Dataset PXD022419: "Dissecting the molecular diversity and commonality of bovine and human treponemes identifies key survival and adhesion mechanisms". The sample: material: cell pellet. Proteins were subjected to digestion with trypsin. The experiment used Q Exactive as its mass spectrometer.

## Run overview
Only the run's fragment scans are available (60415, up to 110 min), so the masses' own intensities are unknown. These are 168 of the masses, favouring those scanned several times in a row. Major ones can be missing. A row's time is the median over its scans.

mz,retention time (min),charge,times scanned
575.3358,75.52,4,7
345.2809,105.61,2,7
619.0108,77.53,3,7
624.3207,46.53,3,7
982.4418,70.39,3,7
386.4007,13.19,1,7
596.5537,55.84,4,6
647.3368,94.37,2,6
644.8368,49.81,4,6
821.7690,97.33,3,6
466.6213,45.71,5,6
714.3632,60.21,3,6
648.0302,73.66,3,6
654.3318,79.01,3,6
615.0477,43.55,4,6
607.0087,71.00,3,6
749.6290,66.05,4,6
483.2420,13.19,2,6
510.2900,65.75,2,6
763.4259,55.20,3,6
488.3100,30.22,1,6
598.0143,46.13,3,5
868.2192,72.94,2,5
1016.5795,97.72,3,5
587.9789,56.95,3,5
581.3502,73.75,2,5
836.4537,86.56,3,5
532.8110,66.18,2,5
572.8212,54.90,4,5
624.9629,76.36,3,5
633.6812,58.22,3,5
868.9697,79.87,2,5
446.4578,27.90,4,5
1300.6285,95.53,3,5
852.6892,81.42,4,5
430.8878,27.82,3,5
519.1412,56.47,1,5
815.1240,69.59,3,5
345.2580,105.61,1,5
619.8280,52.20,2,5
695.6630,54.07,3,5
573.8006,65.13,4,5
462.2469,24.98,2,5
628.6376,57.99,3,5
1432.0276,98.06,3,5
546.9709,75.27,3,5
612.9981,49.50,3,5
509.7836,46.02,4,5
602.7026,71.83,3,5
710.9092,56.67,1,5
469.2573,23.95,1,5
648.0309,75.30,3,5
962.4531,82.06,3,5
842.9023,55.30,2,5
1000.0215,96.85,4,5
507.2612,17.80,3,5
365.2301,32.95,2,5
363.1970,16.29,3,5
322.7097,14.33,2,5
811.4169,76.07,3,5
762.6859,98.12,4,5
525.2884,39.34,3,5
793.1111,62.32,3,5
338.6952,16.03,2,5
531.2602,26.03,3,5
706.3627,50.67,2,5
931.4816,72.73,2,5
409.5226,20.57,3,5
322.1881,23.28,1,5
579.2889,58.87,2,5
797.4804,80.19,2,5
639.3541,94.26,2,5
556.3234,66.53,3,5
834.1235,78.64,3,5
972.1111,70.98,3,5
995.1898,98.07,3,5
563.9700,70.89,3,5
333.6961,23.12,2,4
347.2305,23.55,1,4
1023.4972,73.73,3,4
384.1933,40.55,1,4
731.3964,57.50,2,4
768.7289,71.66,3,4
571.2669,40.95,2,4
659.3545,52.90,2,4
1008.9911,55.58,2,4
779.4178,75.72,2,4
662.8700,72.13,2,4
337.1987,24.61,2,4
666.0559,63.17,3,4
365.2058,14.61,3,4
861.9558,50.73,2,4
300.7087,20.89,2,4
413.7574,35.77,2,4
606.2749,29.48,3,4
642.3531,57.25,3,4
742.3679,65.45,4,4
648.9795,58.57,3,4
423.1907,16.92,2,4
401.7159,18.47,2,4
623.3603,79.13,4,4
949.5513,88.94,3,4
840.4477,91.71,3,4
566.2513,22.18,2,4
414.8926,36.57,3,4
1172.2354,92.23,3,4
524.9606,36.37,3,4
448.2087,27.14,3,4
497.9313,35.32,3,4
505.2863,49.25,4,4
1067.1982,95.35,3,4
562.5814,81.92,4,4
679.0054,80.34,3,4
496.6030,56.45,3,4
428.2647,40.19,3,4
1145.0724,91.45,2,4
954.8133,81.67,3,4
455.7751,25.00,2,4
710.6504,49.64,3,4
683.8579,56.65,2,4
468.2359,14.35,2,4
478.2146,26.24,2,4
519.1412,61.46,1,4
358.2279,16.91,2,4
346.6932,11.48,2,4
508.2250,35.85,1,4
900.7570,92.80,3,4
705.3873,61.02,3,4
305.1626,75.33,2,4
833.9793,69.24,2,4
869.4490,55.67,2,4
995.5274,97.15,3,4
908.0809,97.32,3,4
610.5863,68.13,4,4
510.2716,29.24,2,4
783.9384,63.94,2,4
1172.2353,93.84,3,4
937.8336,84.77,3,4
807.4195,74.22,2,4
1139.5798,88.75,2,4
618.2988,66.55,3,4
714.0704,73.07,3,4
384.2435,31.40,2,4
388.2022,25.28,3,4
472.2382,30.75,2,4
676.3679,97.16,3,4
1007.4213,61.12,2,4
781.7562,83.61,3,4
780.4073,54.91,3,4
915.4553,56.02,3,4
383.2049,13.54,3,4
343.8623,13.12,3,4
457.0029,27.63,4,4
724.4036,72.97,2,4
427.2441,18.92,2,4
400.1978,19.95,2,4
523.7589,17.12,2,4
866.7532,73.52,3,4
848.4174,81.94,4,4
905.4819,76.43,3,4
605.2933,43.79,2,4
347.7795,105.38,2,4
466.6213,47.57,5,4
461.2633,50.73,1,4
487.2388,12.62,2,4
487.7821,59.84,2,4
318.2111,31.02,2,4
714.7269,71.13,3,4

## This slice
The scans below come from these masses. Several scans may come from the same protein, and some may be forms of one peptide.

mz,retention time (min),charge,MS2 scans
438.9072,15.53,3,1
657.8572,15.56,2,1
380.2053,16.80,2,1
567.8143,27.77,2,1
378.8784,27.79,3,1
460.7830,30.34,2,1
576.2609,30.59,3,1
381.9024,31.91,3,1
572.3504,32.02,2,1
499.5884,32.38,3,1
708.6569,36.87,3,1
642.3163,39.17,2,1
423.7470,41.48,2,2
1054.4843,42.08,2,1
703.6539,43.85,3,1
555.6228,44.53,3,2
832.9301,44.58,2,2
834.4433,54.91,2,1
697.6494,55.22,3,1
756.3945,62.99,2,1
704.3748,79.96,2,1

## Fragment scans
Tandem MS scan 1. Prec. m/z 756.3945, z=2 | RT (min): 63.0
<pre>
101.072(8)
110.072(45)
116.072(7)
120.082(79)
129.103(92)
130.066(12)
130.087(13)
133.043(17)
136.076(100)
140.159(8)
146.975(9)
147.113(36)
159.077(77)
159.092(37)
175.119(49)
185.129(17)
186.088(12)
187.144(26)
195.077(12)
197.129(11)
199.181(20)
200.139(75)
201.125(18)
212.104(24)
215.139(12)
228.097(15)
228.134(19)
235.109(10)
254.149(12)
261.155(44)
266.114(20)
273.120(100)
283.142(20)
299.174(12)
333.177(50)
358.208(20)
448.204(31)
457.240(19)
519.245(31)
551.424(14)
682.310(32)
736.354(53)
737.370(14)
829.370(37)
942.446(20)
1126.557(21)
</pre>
Proposed peptide: SANIALIFYADGEK (prob. 0.99)
Ions assigned: 273.120: b3, 136.076: Y immonium, 129.103: y1-H2O, 120.082: F immonium, 159.077: b2, 200.139: NI-CO internal, 333.177: y3, 829.370: y7, 147.113: y1, 682.310: y6, 448.204: y4, 519.245: y5, 1126.557: y10, 942.446: y8, 457.240: b5, 228.134: NI internal, 185.129: IA internal, 130.087: y1-NH3, 186.088: AN internal, 299.174: ANI internal, 235.109: YA internal

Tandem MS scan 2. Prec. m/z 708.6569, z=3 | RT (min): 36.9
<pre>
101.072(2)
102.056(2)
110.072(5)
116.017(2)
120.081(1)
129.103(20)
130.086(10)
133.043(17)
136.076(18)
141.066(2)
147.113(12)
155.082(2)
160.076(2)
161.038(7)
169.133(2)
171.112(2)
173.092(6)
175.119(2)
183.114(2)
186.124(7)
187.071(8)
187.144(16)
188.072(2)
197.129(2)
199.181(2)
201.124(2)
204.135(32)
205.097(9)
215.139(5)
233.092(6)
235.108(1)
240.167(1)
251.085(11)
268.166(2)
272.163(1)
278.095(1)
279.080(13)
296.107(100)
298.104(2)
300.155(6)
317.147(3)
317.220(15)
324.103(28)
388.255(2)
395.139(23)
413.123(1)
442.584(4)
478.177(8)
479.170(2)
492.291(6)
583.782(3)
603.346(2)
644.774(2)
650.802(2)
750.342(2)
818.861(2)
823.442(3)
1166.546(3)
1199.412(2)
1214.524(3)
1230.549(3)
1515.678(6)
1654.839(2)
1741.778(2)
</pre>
Proposed peptide: C(cam)YATIGEVGNGDHM(ox)NTALGK (prob. 0.90)
Ions assigned: 296.107: a2, 204.135: y2, 324.103: b2, 395.139: b3, 129.103: y1-H2O, 136.076: Y immonium, 133.043: a1, 187.144: TI-CO internal, 317.220: y3, 147.113: y1, 130.086: y1-NH3, 478.177: b4-H2O, 187.071: GE internal, 186.124: y2-H2O, 300.155: IGE internal, 1515.678: y15, 173.092: AT internal, 215.139: TI internal, 110.072: H immonium, 1230.549: y12, 823.442: y8-CH4SO, 197.129: TI-H2O internal, 102.056: E immonium, 155.082: AT-H2O internal, 603.346: y6, 171.112: IG internal, 388.255: y4, 272.163: TIG internal, 235.108: YA internal

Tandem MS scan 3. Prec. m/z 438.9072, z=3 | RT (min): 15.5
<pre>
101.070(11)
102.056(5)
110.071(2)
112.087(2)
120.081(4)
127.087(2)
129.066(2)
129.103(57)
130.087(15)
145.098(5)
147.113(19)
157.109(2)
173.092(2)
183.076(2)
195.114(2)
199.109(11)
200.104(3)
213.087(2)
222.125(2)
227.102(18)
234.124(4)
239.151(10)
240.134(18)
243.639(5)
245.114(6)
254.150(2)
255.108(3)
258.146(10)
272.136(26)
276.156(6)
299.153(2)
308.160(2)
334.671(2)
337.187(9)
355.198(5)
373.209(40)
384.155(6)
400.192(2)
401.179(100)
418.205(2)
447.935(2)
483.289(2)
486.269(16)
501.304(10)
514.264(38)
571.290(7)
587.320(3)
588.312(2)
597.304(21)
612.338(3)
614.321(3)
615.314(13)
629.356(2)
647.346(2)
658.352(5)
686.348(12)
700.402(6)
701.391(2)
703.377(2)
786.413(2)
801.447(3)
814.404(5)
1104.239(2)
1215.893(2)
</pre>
Proposed peptide: RDEITAQKPEK (prob. 0.99)
Ions assigned: 401.179: b3, 129.103: y1-H2O, 373.209: y3, 514.264: b4, 272.136: b2, 597.304: b5-H2O, 147.113: y1, 227.102: PE internal, 486.269: a4, 130.087: y1-NH3, 615.314: b5, 686.348: b6, 199.109: PE-CO internal, 101.070: Q immonium, 258.146: y2-H2O, 501.304: y4, 571.290: y10-NH3^2, 276.156: y2, 700.402: y6, 384.155: b3-NH3, 355.198: y3-H2O, 145.098: TA-CO internal, 102.056: E immonium, 658.352: a6, 814.404: b7, 200.104: AQ internal, 587.320: a5, 801.447: y7, 255.108: b2-NH3, 612.338: y5-NH3, 483.289: y4-H2O, 786.413: a7, 334.671: b6-H2O^2, 173.092: TA internal, 299.153: b5-H2O^2, 308.160: b5^2, 112.087: R-NH3 immonium

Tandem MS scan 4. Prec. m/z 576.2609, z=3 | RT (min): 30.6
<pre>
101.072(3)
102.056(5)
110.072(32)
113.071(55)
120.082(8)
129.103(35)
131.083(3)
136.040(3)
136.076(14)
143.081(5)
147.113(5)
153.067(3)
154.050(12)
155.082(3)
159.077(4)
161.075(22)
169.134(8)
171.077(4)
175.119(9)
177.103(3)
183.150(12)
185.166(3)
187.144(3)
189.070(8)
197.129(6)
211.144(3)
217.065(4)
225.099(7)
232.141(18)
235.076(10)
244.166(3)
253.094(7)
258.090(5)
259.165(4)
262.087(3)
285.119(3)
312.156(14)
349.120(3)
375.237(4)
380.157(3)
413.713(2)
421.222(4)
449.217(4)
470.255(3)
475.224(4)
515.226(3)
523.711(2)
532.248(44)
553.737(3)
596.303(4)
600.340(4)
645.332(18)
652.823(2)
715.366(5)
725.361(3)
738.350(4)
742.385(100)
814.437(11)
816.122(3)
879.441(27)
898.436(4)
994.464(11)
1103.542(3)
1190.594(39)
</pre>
Proposed peptide: GMSM(ox)NPVDHPLGGGEGR (prob. 0.99)
Ions assigned: 742.385: y8, 532.248: y6, 1190.594: y12, 110.072: H immonium, 879.441: y9, 161.075: a2, 645.332: y7, 232.141: y2, 312.156: PVD internal, 183.150: PL-CO internal, 994.464: y10, 235.076: SM(ox) internal, 175.119: y1, 189.070: b2, 169.134: PV-CO internal, 225.099: DH-CO internal, 253.094: DH internal, 197.129: PV internal, 258.090: b3-H2O, 102.056: E immonium, 217.065: SM(ox)-H2O internal, 475.224: y5, 449.217: PVDH internal, 515.226: y6-NH3, 349.120: SM(ox)N internal, 262.087: M(ox)N internal, 725.361: y8-NH3, 211.144: PL internal, 652.823: y13^2

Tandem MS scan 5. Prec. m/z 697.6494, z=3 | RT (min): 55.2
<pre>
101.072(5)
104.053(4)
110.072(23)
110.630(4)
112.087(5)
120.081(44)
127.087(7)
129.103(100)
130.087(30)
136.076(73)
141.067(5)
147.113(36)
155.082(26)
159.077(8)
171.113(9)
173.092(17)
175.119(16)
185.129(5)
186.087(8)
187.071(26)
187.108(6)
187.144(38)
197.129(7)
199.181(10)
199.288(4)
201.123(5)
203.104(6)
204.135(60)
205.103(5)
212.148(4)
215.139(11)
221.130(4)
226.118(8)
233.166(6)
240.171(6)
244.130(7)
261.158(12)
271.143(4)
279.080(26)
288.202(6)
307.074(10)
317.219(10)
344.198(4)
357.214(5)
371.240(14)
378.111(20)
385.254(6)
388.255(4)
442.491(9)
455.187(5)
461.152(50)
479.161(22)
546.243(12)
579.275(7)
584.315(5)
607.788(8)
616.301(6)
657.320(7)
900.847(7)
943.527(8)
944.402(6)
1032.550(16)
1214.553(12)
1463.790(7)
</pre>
Compared with scan 2, this peptide measures about 33.02 Da lighter. Shared peaks include scan 2's y1, y2, y3 and y4.
Proposed peptide: C(pyrocam)YATIGEVGNGDHMNTALGK (prob. 0.75)
Ions assigned: 129.103: y1-H2O, 136.076: Y immonium, 204.135: y2, 461.152: b4-H2O, 187.144: TI-CO internal, 147.113: y1, 130.087: y1-NH3, 279.080: a2, 155.082: AT-H2O internal, 187.071: GE internal, 110.072: H immonium, 479.161: b4, 378.111: b3, 173.092: AT internal, 1214.553: y12, 215.139: TI internal, 307.074: b2, 317.219: y3, 171.113: IG internal, 159.077: GE-CO internal, 607.788: y12^2, 197.129: TI-H2O internal, 657.320: y13^2, 579.275: y11^2, 944.402: b18^2, 187.108: y2-NH3, 185.129: AL internal, 388.255: y4, 271.143: VGN internal, 104.053: M immonium

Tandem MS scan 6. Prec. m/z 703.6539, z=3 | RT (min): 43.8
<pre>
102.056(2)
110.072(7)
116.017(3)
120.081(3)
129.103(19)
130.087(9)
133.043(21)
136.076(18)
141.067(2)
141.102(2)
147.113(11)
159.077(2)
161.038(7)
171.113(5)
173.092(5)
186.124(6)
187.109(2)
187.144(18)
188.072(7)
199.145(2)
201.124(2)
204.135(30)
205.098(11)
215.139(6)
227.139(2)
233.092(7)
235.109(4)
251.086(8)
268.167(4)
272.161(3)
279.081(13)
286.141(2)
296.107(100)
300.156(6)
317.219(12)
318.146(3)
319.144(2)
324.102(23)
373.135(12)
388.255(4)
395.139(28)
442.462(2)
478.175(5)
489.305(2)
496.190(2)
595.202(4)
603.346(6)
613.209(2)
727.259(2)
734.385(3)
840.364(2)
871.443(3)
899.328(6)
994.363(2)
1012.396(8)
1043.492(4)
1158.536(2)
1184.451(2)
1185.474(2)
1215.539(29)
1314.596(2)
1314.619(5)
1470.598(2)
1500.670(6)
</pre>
Relative to scan 2, the neutral mass is about 15.01 Da lighter. The peaks in common include scan 2's b2, b3, y1, y2, y3, y4 and y6. Moved by the same mass: that scan's y12 to 1215.539, y15 to 1500.670.
Proposed peptide: C(cam)YATIGEVGN(deam)GDHMNTALGK (prob. 0.98)
Ions assigned: 296.107: a2, 204.135: y2, 1215.539: y12, 395.139: b3, 324.102: b2, 133.043: a1, 129.103: y1-H2O, 187.144: TI-CO internal, 136.076: Y immonium, 317.219: y3, 147.113: y1, 130.087: y1-NH3, 110.072: H immonium, 1500.670: y15, 215.139: TI internal, 186.124: y2-H2O, 603.346: y6, 300.156: IGE internal, 478.175: b4-H2O, 171.113: IG internal, 1314.619: y13, 173.092: AT internal, 388.255: y4, 1043.492: y10, 235.109: YA internal, 871.443: y8, 734.385: y7, 272.161: TIG internal, 1158.536: y11, 102.056: E immonium, 496.190: b4, 286.141: GEV internal, 489.305: y5, 187.109: y2-NH3

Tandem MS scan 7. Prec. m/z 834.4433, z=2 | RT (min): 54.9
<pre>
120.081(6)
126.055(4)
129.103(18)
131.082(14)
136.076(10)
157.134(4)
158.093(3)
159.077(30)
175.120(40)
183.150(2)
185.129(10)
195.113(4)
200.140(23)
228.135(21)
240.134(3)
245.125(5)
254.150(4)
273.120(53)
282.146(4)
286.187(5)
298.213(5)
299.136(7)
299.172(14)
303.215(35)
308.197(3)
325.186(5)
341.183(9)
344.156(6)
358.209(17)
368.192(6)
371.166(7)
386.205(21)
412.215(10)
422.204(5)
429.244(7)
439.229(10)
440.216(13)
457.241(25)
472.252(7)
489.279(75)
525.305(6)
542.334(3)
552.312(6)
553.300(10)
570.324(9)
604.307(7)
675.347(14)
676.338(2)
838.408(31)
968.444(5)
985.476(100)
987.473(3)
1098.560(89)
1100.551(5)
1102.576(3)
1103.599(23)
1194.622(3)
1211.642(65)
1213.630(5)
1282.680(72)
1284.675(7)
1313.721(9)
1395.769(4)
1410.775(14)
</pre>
Relative to scan 1, this peptide measures about 156.10 Da heavier. Recurring here: scan 1's b2, b3 and b5. Moved by the same mass: scan 1's y1 to 303.215 (y2 here), y3 to 489.279 (y4 here), y4 to 604.307 (y5 here), y5 to 675.347 (y6 here), y6 to 838.408 (y7 here).
Proposed peptide: SANIALIFYADGEKR (prob. 0.99)
Ions assigned: 985.476: y8, 1098.560: y9, 489.279: y4, 1282.680: y11, 1211.642: y10, 273.120: b3, 175.120: y1, 303.215: y2, 838.408: y7, 159.077: b2, 457.241: b5, 200.140: NI-CO internal, 228.135: NI internal, 386.205: b4, 358.209: a4, 299.172: ANI internal, 131.082: a2, 675.347: y6, 440.216: b5-NH3, 185.129: IA internal, 553.300: b6-NH3, 136.076: Y immonium, 439.229: b5-H2O, 570.324: b6, 429.244: a5, 472.252: y4-NH3, 604.307: y5, 120.081: F immonium, 552.312: b6-H2O, 368.192: b4-H2O, 968.444: y8-NH3, 245.125: a3, 286.187: y2-NH3, 298.213: IAL internal, 157.134: IA-CO internal, 1395.769: y12, 158.093: y1-NH3, 542.334: a6, 1194.622: y10-NH3

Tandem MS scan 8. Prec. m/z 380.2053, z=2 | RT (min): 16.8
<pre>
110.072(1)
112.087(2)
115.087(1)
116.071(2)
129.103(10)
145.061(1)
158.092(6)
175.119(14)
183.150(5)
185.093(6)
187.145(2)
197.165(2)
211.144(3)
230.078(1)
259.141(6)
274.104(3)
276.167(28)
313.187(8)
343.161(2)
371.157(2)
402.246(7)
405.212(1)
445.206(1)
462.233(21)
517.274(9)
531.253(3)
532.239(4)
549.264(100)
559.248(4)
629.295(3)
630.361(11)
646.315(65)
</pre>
Proposed peptide: LPSGETR (prob. 0.99)
Ions assigned: 549.264: y5, 646.315: y6, 276.167: y2, 462.233: y4, 175.119: y1, 259.141: y2-NH3, 185.093: PS internal, 158.092: y1-NH3, 183.150: a2, 532.239: y5-NH3, 531.253: y5-H2O, 274.104: SGE internal, 629.295: y6-NH3, 211.144: b2, 112.087: R-NH3 immonium, 371.157: PSGE internal, 405.212: y3, 145.061: SG internal, 445.206: y4-NH3

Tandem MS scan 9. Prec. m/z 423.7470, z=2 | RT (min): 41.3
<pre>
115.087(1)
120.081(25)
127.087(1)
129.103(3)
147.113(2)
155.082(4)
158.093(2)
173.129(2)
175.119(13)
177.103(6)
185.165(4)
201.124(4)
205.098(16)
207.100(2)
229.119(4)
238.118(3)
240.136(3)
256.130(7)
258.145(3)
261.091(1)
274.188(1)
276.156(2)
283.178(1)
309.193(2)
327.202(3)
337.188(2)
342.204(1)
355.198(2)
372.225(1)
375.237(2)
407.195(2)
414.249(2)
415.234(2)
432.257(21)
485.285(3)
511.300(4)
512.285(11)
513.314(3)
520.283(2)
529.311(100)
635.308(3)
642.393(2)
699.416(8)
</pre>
Proposed peptide: FGIPGTVR (prob. 0.99)
Ions assigned: 529.311: y5, 120.081: F immonium, 432.257: y4, 205.098: b2, 175.119: y1, 512.285: y5-NH3, 699.416: y7, 256.130: PGT internal, 177.103: a2, 511.300: y5-H2O, 155.082: PG internal, 201.124: TV internal, 258.145: GTV internal, 240.136: GTV-H2O internal, 238.118: PGT-H2O internal, 375.237: y3, 158.093: y1-NH3, 642.393: y6, 355.198: PGTV internal, 173.129: TV-CO internal, 414.249: y4-H2O, 415.234: b4, 274.188: y2, 127.087: PG-CO internal

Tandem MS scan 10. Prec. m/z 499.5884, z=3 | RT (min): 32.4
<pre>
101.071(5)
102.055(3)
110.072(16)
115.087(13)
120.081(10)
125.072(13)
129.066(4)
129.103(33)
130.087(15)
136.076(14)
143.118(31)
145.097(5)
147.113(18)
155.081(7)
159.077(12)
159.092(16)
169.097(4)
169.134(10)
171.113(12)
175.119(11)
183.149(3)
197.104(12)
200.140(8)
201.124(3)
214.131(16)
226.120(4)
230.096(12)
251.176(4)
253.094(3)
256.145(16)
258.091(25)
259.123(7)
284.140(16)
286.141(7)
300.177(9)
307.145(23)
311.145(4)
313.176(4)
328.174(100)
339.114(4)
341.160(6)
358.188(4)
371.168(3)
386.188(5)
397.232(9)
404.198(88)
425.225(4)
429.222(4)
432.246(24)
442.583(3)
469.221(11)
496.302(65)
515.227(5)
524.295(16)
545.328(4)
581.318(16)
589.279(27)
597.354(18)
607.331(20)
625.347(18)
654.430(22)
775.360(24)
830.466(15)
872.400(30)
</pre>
Proposed peptide: GRNPVTPWGQPC(cam)K (prob. 0.99)
Ions assigned: 328.174: b3, 404.198: y3, 496.302: a5, 129.103: y1-H2O, 589.279: y5, 258.091: PC(cam) internal, 775.360: y6, 307.145: y2, 607.331: b6-H2O, 147.113: y1, 625.347: b6, 159.092: W immonium, 524.295: b5, 284.140: PW internal, 214.131: b2, 256.145: PW-CO internal, 130.087: y1-NH3, 230.096: PC(cam)-CO internal, 197.104: b2-NH3, 469.221: PWGQ internal, 397.232: a4, 300.177: a3, 341.160: PWG internal, 101.071: Q immonium, 515.227: y4-NH3, 386.188: y3-H2O, 313.176: b6^2, 425.225: b4, 311.145: b3-NH3, 226.120: QP internal, 201.124: VT internal

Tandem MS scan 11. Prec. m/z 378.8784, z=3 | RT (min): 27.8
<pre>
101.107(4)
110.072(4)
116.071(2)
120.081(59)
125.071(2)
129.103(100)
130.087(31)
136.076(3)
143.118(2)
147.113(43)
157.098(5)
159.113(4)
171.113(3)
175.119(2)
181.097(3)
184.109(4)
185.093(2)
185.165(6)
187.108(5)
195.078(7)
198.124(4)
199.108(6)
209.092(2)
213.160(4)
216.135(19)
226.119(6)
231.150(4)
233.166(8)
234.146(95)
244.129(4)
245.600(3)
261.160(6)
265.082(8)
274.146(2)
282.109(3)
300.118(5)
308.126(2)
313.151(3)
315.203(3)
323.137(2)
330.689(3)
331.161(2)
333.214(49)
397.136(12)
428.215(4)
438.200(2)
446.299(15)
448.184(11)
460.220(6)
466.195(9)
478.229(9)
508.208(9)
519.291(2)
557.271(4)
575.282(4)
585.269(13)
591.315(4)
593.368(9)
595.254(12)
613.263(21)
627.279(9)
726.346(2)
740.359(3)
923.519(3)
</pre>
Proposed peptide: NPSDKFIVSK (prob. 0.99)
Ions assigned: 129.103: y1-H2O, 234.146: y2, 120.081: F immonium, 333.214: y3, 147.113: y1, 130.087: y1-NH3, 216.135: y2-H2O, 446.299: y4, 397.136: b4-NH3, 593.368: y5, 478.229: SDKF internal, 233.166: FI-CO internal, 195.078: b2-NH3, 185.165: IV-CO internal, 261.160: FI internal, 300.118: PSD internal, 187.108: VS internal, 157.098: PS-CO internal, 159.113: VS-CO internal, 428.215: PSDK internal, 184.109: a2, 213.160: IV internal, 575.282: PSDKF internal, 244.129: DK internal, 101.107: K immonium, 282.109: b3-NH3, 313.151: SDK-H2O internal, 315.203: y3-H2O, 923.519: y8, 185.093: PS internal, 331.161: SDK internal

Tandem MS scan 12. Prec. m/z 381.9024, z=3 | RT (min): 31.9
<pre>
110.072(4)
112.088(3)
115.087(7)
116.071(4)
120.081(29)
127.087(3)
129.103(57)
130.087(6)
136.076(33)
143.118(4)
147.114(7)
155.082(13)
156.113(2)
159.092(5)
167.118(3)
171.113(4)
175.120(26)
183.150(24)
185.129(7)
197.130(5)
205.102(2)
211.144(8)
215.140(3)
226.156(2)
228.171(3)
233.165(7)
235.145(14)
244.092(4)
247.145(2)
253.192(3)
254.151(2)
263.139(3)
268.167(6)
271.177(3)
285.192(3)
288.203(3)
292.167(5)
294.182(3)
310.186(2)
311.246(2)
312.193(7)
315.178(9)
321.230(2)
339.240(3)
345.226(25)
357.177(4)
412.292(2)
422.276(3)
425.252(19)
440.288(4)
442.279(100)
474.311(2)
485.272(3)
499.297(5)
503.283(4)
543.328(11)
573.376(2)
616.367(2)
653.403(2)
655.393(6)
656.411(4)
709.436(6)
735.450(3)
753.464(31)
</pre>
Proposed peptide: VYKPITPGLR (prob. 0.99)
Ions assigned: 442.279: y4, 136.076: Y immonium, 753.464: y7, 175.120: y1, 345.226: y3, 183.150: PI-CO internal, 425.252: y4-NH3, 235.145: a2, 155.082: PG internal, 543.328: y5, 211.144: PI internal, 312.193: PIT internal, 268.167: PGL internal, 197.130: IT-H2O internal, 292.167: YK internal, 143.118: GL-CO internal, 656.411: y6, 171.113: GL internal, 440.288: KPIT internal, 735.450: y7-H2O, 215.140: IT internal, 288.203: y2, 271.177: y2-NH3, 294.182: PIT-H2O internal, 112.088: R-NH3 immonium, 127.087: PG-CO internal, 263.139: b2, 339.240: KPI internal, 226.156: KP internal

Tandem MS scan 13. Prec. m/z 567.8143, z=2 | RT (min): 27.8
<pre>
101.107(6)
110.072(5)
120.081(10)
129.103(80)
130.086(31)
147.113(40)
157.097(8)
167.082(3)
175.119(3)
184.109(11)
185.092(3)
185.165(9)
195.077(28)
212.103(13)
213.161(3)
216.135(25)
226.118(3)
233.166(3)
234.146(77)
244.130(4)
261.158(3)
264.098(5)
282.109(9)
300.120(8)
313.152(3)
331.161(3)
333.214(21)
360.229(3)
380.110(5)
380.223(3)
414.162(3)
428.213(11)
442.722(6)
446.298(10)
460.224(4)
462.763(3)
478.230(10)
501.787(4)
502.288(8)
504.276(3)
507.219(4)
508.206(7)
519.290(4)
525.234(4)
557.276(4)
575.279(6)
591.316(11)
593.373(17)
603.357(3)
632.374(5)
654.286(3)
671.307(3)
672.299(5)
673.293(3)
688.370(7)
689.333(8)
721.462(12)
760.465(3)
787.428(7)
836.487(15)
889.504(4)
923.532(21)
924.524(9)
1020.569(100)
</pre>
The same neutral mass as scan 11, in a different charge state and at about the same time. The peaks in common include scan 11's y1, y2, y3 and y4.
Proposed peptide: NPSDKFIVSK (prob. 0.99)
Ions assigned: 1020.569: y9, 129.103: y1-H2O, 234.146: y2, 147.113: y1, 130.086: y1-NH3, 195.077: b2-NH3, 216.135: y2-H2O, 333.214: y3, 836.487: y7, 212.103: b2, 721.462: y6, 184.109: a2, 428.213: PSDK internal, 446.298: y4, 120.081: F immonium, 478.230: SDKF internal, 185.165: IV-CO internal, 282.109: b3-NH3, 157.097: PS-CO internal, 689.333: b6, 300.120: PSD internal, 688.370: PSDKFI internal, 575.279: PSDKF internal, 101.107: K immonium, 672.299: b6-NH3, 244.130: DK internal, 501.787: y9-H2O^2, 525.234: b5-NH3, 261.158: FI internal, 313.152: SDK-H2O internal, 167.082: PS-H2O internal, 331.161: SDK internal, 414.162: b4, 233.166: FI-CO internal, 360.229: FIV internal, 185.092: PS internal, 213.161: IV internal

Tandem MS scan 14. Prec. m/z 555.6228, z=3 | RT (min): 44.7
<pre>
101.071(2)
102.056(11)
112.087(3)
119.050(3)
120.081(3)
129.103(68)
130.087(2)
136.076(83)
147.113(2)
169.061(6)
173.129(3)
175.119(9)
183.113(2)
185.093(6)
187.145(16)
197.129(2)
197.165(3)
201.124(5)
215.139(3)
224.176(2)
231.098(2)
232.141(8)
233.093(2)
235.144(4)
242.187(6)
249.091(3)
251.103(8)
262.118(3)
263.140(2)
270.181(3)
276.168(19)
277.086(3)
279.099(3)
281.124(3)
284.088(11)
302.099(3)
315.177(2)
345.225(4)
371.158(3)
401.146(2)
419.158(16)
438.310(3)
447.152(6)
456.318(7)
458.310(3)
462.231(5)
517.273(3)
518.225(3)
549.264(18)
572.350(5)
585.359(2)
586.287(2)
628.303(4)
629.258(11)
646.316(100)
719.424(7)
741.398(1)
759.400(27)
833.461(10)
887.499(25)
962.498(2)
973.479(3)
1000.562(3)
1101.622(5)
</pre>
Compared with scan 8, this peptide measures about 905.45 Da heavier. Recurring here: that scan's y1, y2, y4, y5 and y6.
Proposed peptide: EGDYVTIKLPSGETR (prob. 0.99)
Ions assigned: 646.316: y6, 136.076: Y immonium, 759.400: y7, 887.499: y8, 276.168: y2, 549.264: y5, 187.145: TI-CO internal, 284.088: b3-H2O, 102.056: a1, 175.119: y1, 251.103: DY-CO internal, 456.318: TIKL internal, 242.187: IK internal, 169.061: b2-H2O, 447.152: b4-H2O, 185.093: PS internal, 1101.622: y10, 462.231: y4, 201.124: VT internal, 235.144: YV-CO internal, 628.303: y6-H2O, 215.139: TI internal, 173.129: VT-CO internal, 302.099: b3, 371.158: PSGE internal, 279.099: DY internal, 112.087: R-NH3 immonium, 183.113: VT-H2O internal, 197.129: TI-H2O internal, 231.098: ET internal, 263.140: YV internal
Likely also present: M(ox)ENFNLIGR, 2+, precursor 555.27. Ions: 232.141: y2, 277.086: b2, 345.225: y3, 458.310: y4, 572.350: y5, 719.424: y6, 833.461: y7

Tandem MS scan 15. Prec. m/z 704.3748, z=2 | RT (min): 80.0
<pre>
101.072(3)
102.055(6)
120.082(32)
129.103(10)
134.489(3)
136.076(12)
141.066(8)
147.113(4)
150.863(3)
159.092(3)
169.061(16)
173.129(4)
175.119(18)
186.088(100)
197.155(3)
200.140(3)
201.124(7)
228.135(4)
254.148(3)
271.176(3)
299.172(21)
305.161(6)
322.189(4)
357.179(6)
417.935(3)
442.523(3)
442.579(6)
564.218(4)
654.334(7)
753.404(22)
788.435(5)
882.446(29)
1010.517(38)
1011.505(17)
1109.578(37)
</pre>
Proposed peptide: ANIVQEVFNAFR (prob. 0.99)
Ions assigned: 186.088: b2, 1010.517: y8, 1109.578: y9, 120.082: F immonium, 882.446: y7, 753.404: y6, 299.172: b3, 175.119: y1, 169.061: b2-NH3, 654.334: y5, 357.179: VQE internal, 102.055: E immonium, 305.161: y2-NH3, 322.189: y2, 228.135: NI internal, 271.176: a3, 101.072: Q immonium, 200.140: NI-CO internal

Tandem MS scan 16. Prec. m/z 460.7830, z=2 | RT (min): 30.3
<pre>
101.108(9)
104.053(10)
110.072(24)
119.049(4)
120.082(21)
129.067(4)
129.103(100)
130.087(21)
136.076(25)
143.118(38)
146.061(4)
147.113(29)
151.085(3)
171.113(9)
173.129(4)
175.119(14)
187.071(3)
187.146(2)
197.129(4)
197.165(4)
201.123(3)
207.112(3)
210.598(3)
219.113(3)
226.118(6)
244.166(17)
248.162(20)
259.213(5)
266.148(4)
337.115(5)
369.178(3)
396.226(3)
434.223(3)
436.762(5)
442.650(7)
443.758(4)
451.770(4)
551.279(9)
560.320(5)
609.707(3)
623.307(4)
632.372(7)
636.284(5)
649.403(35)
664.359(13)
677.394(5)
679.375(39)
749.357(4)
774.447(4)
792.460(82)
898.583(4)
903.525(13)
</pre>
Proposed peptide: none found

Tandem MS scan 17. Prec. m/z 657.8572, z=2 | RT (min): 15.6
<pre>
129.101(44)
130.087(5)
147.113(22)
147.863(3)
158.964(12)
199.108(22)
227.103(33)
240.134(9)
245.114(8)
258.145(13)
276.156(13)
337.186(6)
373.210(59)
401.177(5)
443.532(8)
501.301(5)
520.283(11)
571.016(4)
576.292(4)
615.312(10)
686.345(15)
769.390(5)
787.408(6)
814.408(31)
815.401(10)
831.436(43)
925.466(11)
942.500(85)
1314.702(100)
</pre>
The same neutral mass as scan 3, in a different charge state and at about the same time. The peaks in common include scan 3's b3, b5, b6, b7, y1, y2, y3 and y4.
Proposed peptide: RDEITAQKPEK (prob. 0.99)
Ions assigned: 1314.702: prec, 942.500: b8, 373.210: y3, 227.103: PE internal, 814.408: b7, 147.113: y1, 199.108: PE-CO internal, 686.345: b6, 258.145: y2-H2O, 276.156: y2, 925.466: b8-NH3, 520.283: b9^2, 615.312: b5, 401.177: b3, 130.087: y1-NH3, 501.301: y4, 576.292: b10-NH3^2

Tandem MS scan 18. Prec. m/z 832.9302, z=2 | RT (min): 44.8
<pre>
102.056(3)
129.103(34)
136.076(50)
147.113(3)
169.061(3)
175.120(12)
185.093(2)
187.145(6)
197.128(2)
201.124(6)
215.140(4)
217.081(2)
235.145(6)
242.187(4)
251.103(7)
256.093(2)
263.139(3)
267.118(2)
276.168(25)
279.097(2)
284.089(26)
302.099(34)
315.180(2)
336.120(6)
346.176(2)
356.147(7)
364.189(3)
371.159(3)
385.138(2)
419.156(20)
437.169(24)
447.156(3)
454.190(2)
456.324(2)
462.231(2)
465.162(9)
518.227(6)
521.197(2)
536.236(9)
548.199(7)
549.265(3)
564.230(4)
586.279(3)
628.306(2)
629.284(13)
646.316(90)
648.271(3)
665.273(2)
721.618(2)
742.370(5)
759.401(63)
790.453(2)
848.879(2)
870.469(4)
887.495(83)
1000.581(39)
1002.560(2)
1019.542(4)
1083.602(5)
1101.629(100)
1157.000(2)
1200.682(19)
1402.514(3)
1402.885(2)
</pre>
The same neutral mass as scan 14, in a different charge state and at about the same time. The peaks in common include scan 14's y1, y2, y4, y5, y6, y7, y8 and y10.
Proposed peptide: EGDYVTIKLPSGETR (prob. 0.99)
Ions assigned: 1101.629: y10, 646.316: y6, 887.495: y8, 759.401: y7, 136.076: Y immonium, 1000.581: y9, 302.099: b3, 284.089: b3-H2O, 276.168: y2, 437.169: a4, 629.284: y6-NH3, 175.120: y1, 536.236: a5, 465.162: b4, 251.103: DY-CO internal, 235.145: YV-CO internal, 187.145: TI-CO internal, 336.120: GDY internal, 201.124: VT internal, 742.370: y7-NH3, 215.140: TI internal, 242.187: IK internal, 1019.542: b9, 564.230: b5, 870.469: y8-NH3, 371.159: PSGE internal, 263.139: YV internal, 102.056: a1, 364.189: YVT internal, 169.061: b2-H2O, 549.265: y5, 447.156: b4-H2O, 185.093: PS internal, 346.176: YVT-H2O internal, 628.306: y6-H2O, 665.273: b6, 197.128: TI-H2O internal, 279.097: DY internal, 462.231: y4

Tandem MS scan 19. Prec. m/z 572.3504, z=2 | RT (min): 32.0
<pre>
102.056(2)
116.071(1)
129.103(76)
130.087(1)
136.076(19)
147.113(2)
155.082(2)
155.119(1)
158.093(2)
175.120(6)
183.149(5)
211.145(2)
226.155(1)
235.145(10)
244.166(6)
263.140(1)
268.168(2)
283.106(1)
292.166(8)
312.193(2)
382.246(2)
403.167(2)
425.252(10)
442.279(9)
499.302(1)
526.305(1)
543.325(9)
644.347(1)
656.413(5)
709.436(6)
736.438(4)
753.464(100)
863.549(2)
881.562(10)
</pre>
Same neutral mass as scan 12, at another charge and at about the same time. Shared peaks include scan 12's b2, y1, y4, y5, y6 and y7.
Proposed peptide: VYKPITPGLR (prob. 0.99)
Ions assigned: 753.464: y7, 136.076: Y immonium, 235.145: a2, 881.562: y8, 425.252: y4-NH3, 543.325: y5, 442.279: y4, 292.166: YK internal, 175.120: y1, 183.149: PI-CO internal, 656.413: y6, 736.438: y7-NH3, 211.145: PI internal, 268.168: PGL internal, 312.193: PIT internal, 863.549: y8-H2O, 155.082: PG internal, 158.093: y1-NH3, 263.140: b2, 226.155: KP internal, 526.305: y5-NH3

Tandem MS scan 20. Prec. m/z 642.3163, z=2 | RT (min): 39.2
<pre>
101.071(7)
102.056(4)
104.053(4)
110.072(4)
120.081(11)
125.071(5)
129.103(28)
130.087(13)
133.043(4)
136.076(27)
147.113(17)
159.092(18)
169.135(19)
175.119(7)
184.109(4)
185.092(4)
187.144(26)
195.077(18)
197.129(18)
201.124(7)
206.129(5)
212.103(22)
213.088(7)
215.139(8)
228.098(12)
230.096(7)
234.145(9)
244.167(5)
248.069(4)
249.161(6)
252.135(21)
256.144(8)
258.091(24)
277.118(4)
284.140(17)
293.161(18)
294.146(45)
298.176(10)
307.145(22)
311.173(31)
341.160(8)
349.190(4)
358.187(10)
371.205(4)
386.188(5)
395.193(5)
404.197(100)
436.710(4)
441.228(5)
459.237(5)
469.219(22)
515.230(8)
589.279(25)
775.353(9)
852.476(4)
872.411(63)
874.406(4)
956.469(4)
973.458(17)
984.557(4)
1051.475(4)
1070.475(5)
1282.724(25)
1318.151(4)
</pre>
Compared with scan 10, this peptide measures about 213.13 Da lighter. Recurring here: scan 10's y1, y2, y3, y5 and y6. Shifted by that mass: that scan's b4 to 212.103 (b2 here), b5 to 311.173 (b3 here).
Proposed peptide: NPVTPWGQPC(cam)K (prob. 0.99)
Ions assigned: 404.197: y3, 872.411: y7, 294.146: b3-NH3, 311.173: b3, 129.103: y1-H2O, 589.279: y5, 258.091: PC(cam) internal, 469.219: PWGQ internal, 212.103: b2, 307.145: y2, 169.135: PV-CO internal, 197.129: PV internal, 293.161: b3-H2O, 159.092: W immonium, 195.077: b2-NH3, 973.458: y8, 284.140: PW internal, 147.113: y1, 130.087: y1-NH3, 298.176: PVT internal, 775.353: y6, 256.144: PW-CO internal, 515.230: y4-NH3, 341.160: PWG internal, 230.096: PC(cam)-CO internal, 101.071: Q immonium, 201.124: VT internal, 386.188: y3-H2O, 395.193: b4-NH3, 184.109: a2, 436.710: y7^2, 133.043: C(cam) immonium

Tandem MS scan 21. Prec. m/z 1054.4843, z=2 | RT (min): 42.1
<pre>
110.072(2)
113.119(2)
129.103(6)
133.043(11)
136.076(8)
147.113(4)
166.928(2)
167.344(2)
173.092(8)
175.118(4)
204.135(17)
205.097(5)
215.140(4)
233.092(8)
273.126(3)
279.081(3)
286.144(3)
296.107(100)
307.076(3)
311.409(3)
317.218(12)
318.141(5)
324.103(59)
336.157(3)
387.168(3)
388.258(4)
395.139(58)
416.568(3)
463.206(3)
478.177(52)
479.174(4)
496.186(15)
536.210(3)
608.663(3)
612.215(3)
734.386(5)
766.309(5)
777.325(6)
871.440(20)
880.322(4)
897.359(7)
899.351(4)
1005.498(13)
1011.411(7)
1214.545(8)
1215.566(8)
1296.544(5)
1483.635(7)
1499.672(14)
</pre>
Against scan 6, the neutral mass is about 0.99 Da lighter. The peaks in common include that scan's b3, b4, y1, y2, y3, y4, y7 and y8. Moved by the same mass: scan 6's y12 to 1214.545, y15 to 1499.672.
Proposed peptide: C(cam)YATIGEVGNGDHMNTALGK (prob. 0.99)
Ions assigned: 296.107: a2, 324.103: b2, 395.139: b3, 478.177: b4-H2O, 871.440: y8, 204.135: y2, 496.186: b4, 1499.672: y15, 317.218: y3, 133.043: a1, 136.076: Y immonium, 1214.545: y12, 173.092: AT internal, 777.325: b7-H2O, 129.103: y1-H2O, 734.386: y7, 147.113: y1, 388.258: y4, 215.140: TI internal, 336.157: YAT internal, 110.072: H immonium

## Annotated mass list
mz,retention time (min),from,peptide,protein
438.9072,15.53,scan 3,RDEITAQKPEK,rplB
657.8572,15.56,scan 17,RDEITAQKPEK,rplB
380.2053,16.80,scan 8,LPSGETR,rplB
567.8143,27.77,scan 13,NPSDKFIVSK,rplB
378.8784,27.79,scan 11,NPSDKFIVSK,rplB
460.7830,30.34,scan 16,unlabelled,-
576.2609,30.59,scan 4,GMSM(ox)NPVDHPLGGGEGR,rplB
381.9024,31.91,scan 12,VYKPITPGLR,rplB
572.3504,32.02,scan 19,VYKPITPGLR,rplB
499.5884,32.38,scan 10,GRNPVTPWGQPC(cam)K,rplB
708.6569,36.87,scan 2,C(cam)YATIGEVGNGDHM(ox)NTALGK,rplB
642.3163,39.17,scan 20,NPVTPWGQPC(cam)K,rplB
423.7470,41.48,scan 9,FGIPGTVR,rplB
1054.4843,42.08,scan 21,C(cam)YATIGEVGNGDHMNTALGK,rplB
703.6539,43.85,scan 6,C(cam)YATIGEVGN(deam)GDHMNTALGK,rplB
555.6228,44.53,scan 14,EGDYVTIKLPSGETR,rplB
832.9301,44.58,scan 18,EGDYVTIKLPSGETR,rplB
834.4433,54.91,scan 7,SANIALIFYADGEKR,rplB
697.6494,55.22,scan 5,C(pyrocam)YATIGEVGNGDHMNTALGK (uncertain),"rplB, if the peptide is right"
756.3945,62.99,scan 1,SANIALIFYADGEK,rplB
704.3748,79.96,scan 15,ANIVQEVFNAFR,alpha-L-fucosidase (A0AAE6IUS6)

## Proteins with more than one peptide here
- Scans 1, 2, 3, 4, 6, 7, 8, 9, 10, 11, 12, 13, 14, 17, 18, 19, 20 and 21: 12 peptides of Large ribosomal subunit protein uL2 (rplB, A0A0B7GXP4, Treponema phagedenis). These scans cover residues 5-14, 21-31, 72-79, 88-102, 168-182, 188-207, 222-238, 241-253 and 262-271 of its 273 residues. Scan 5 may belong here too.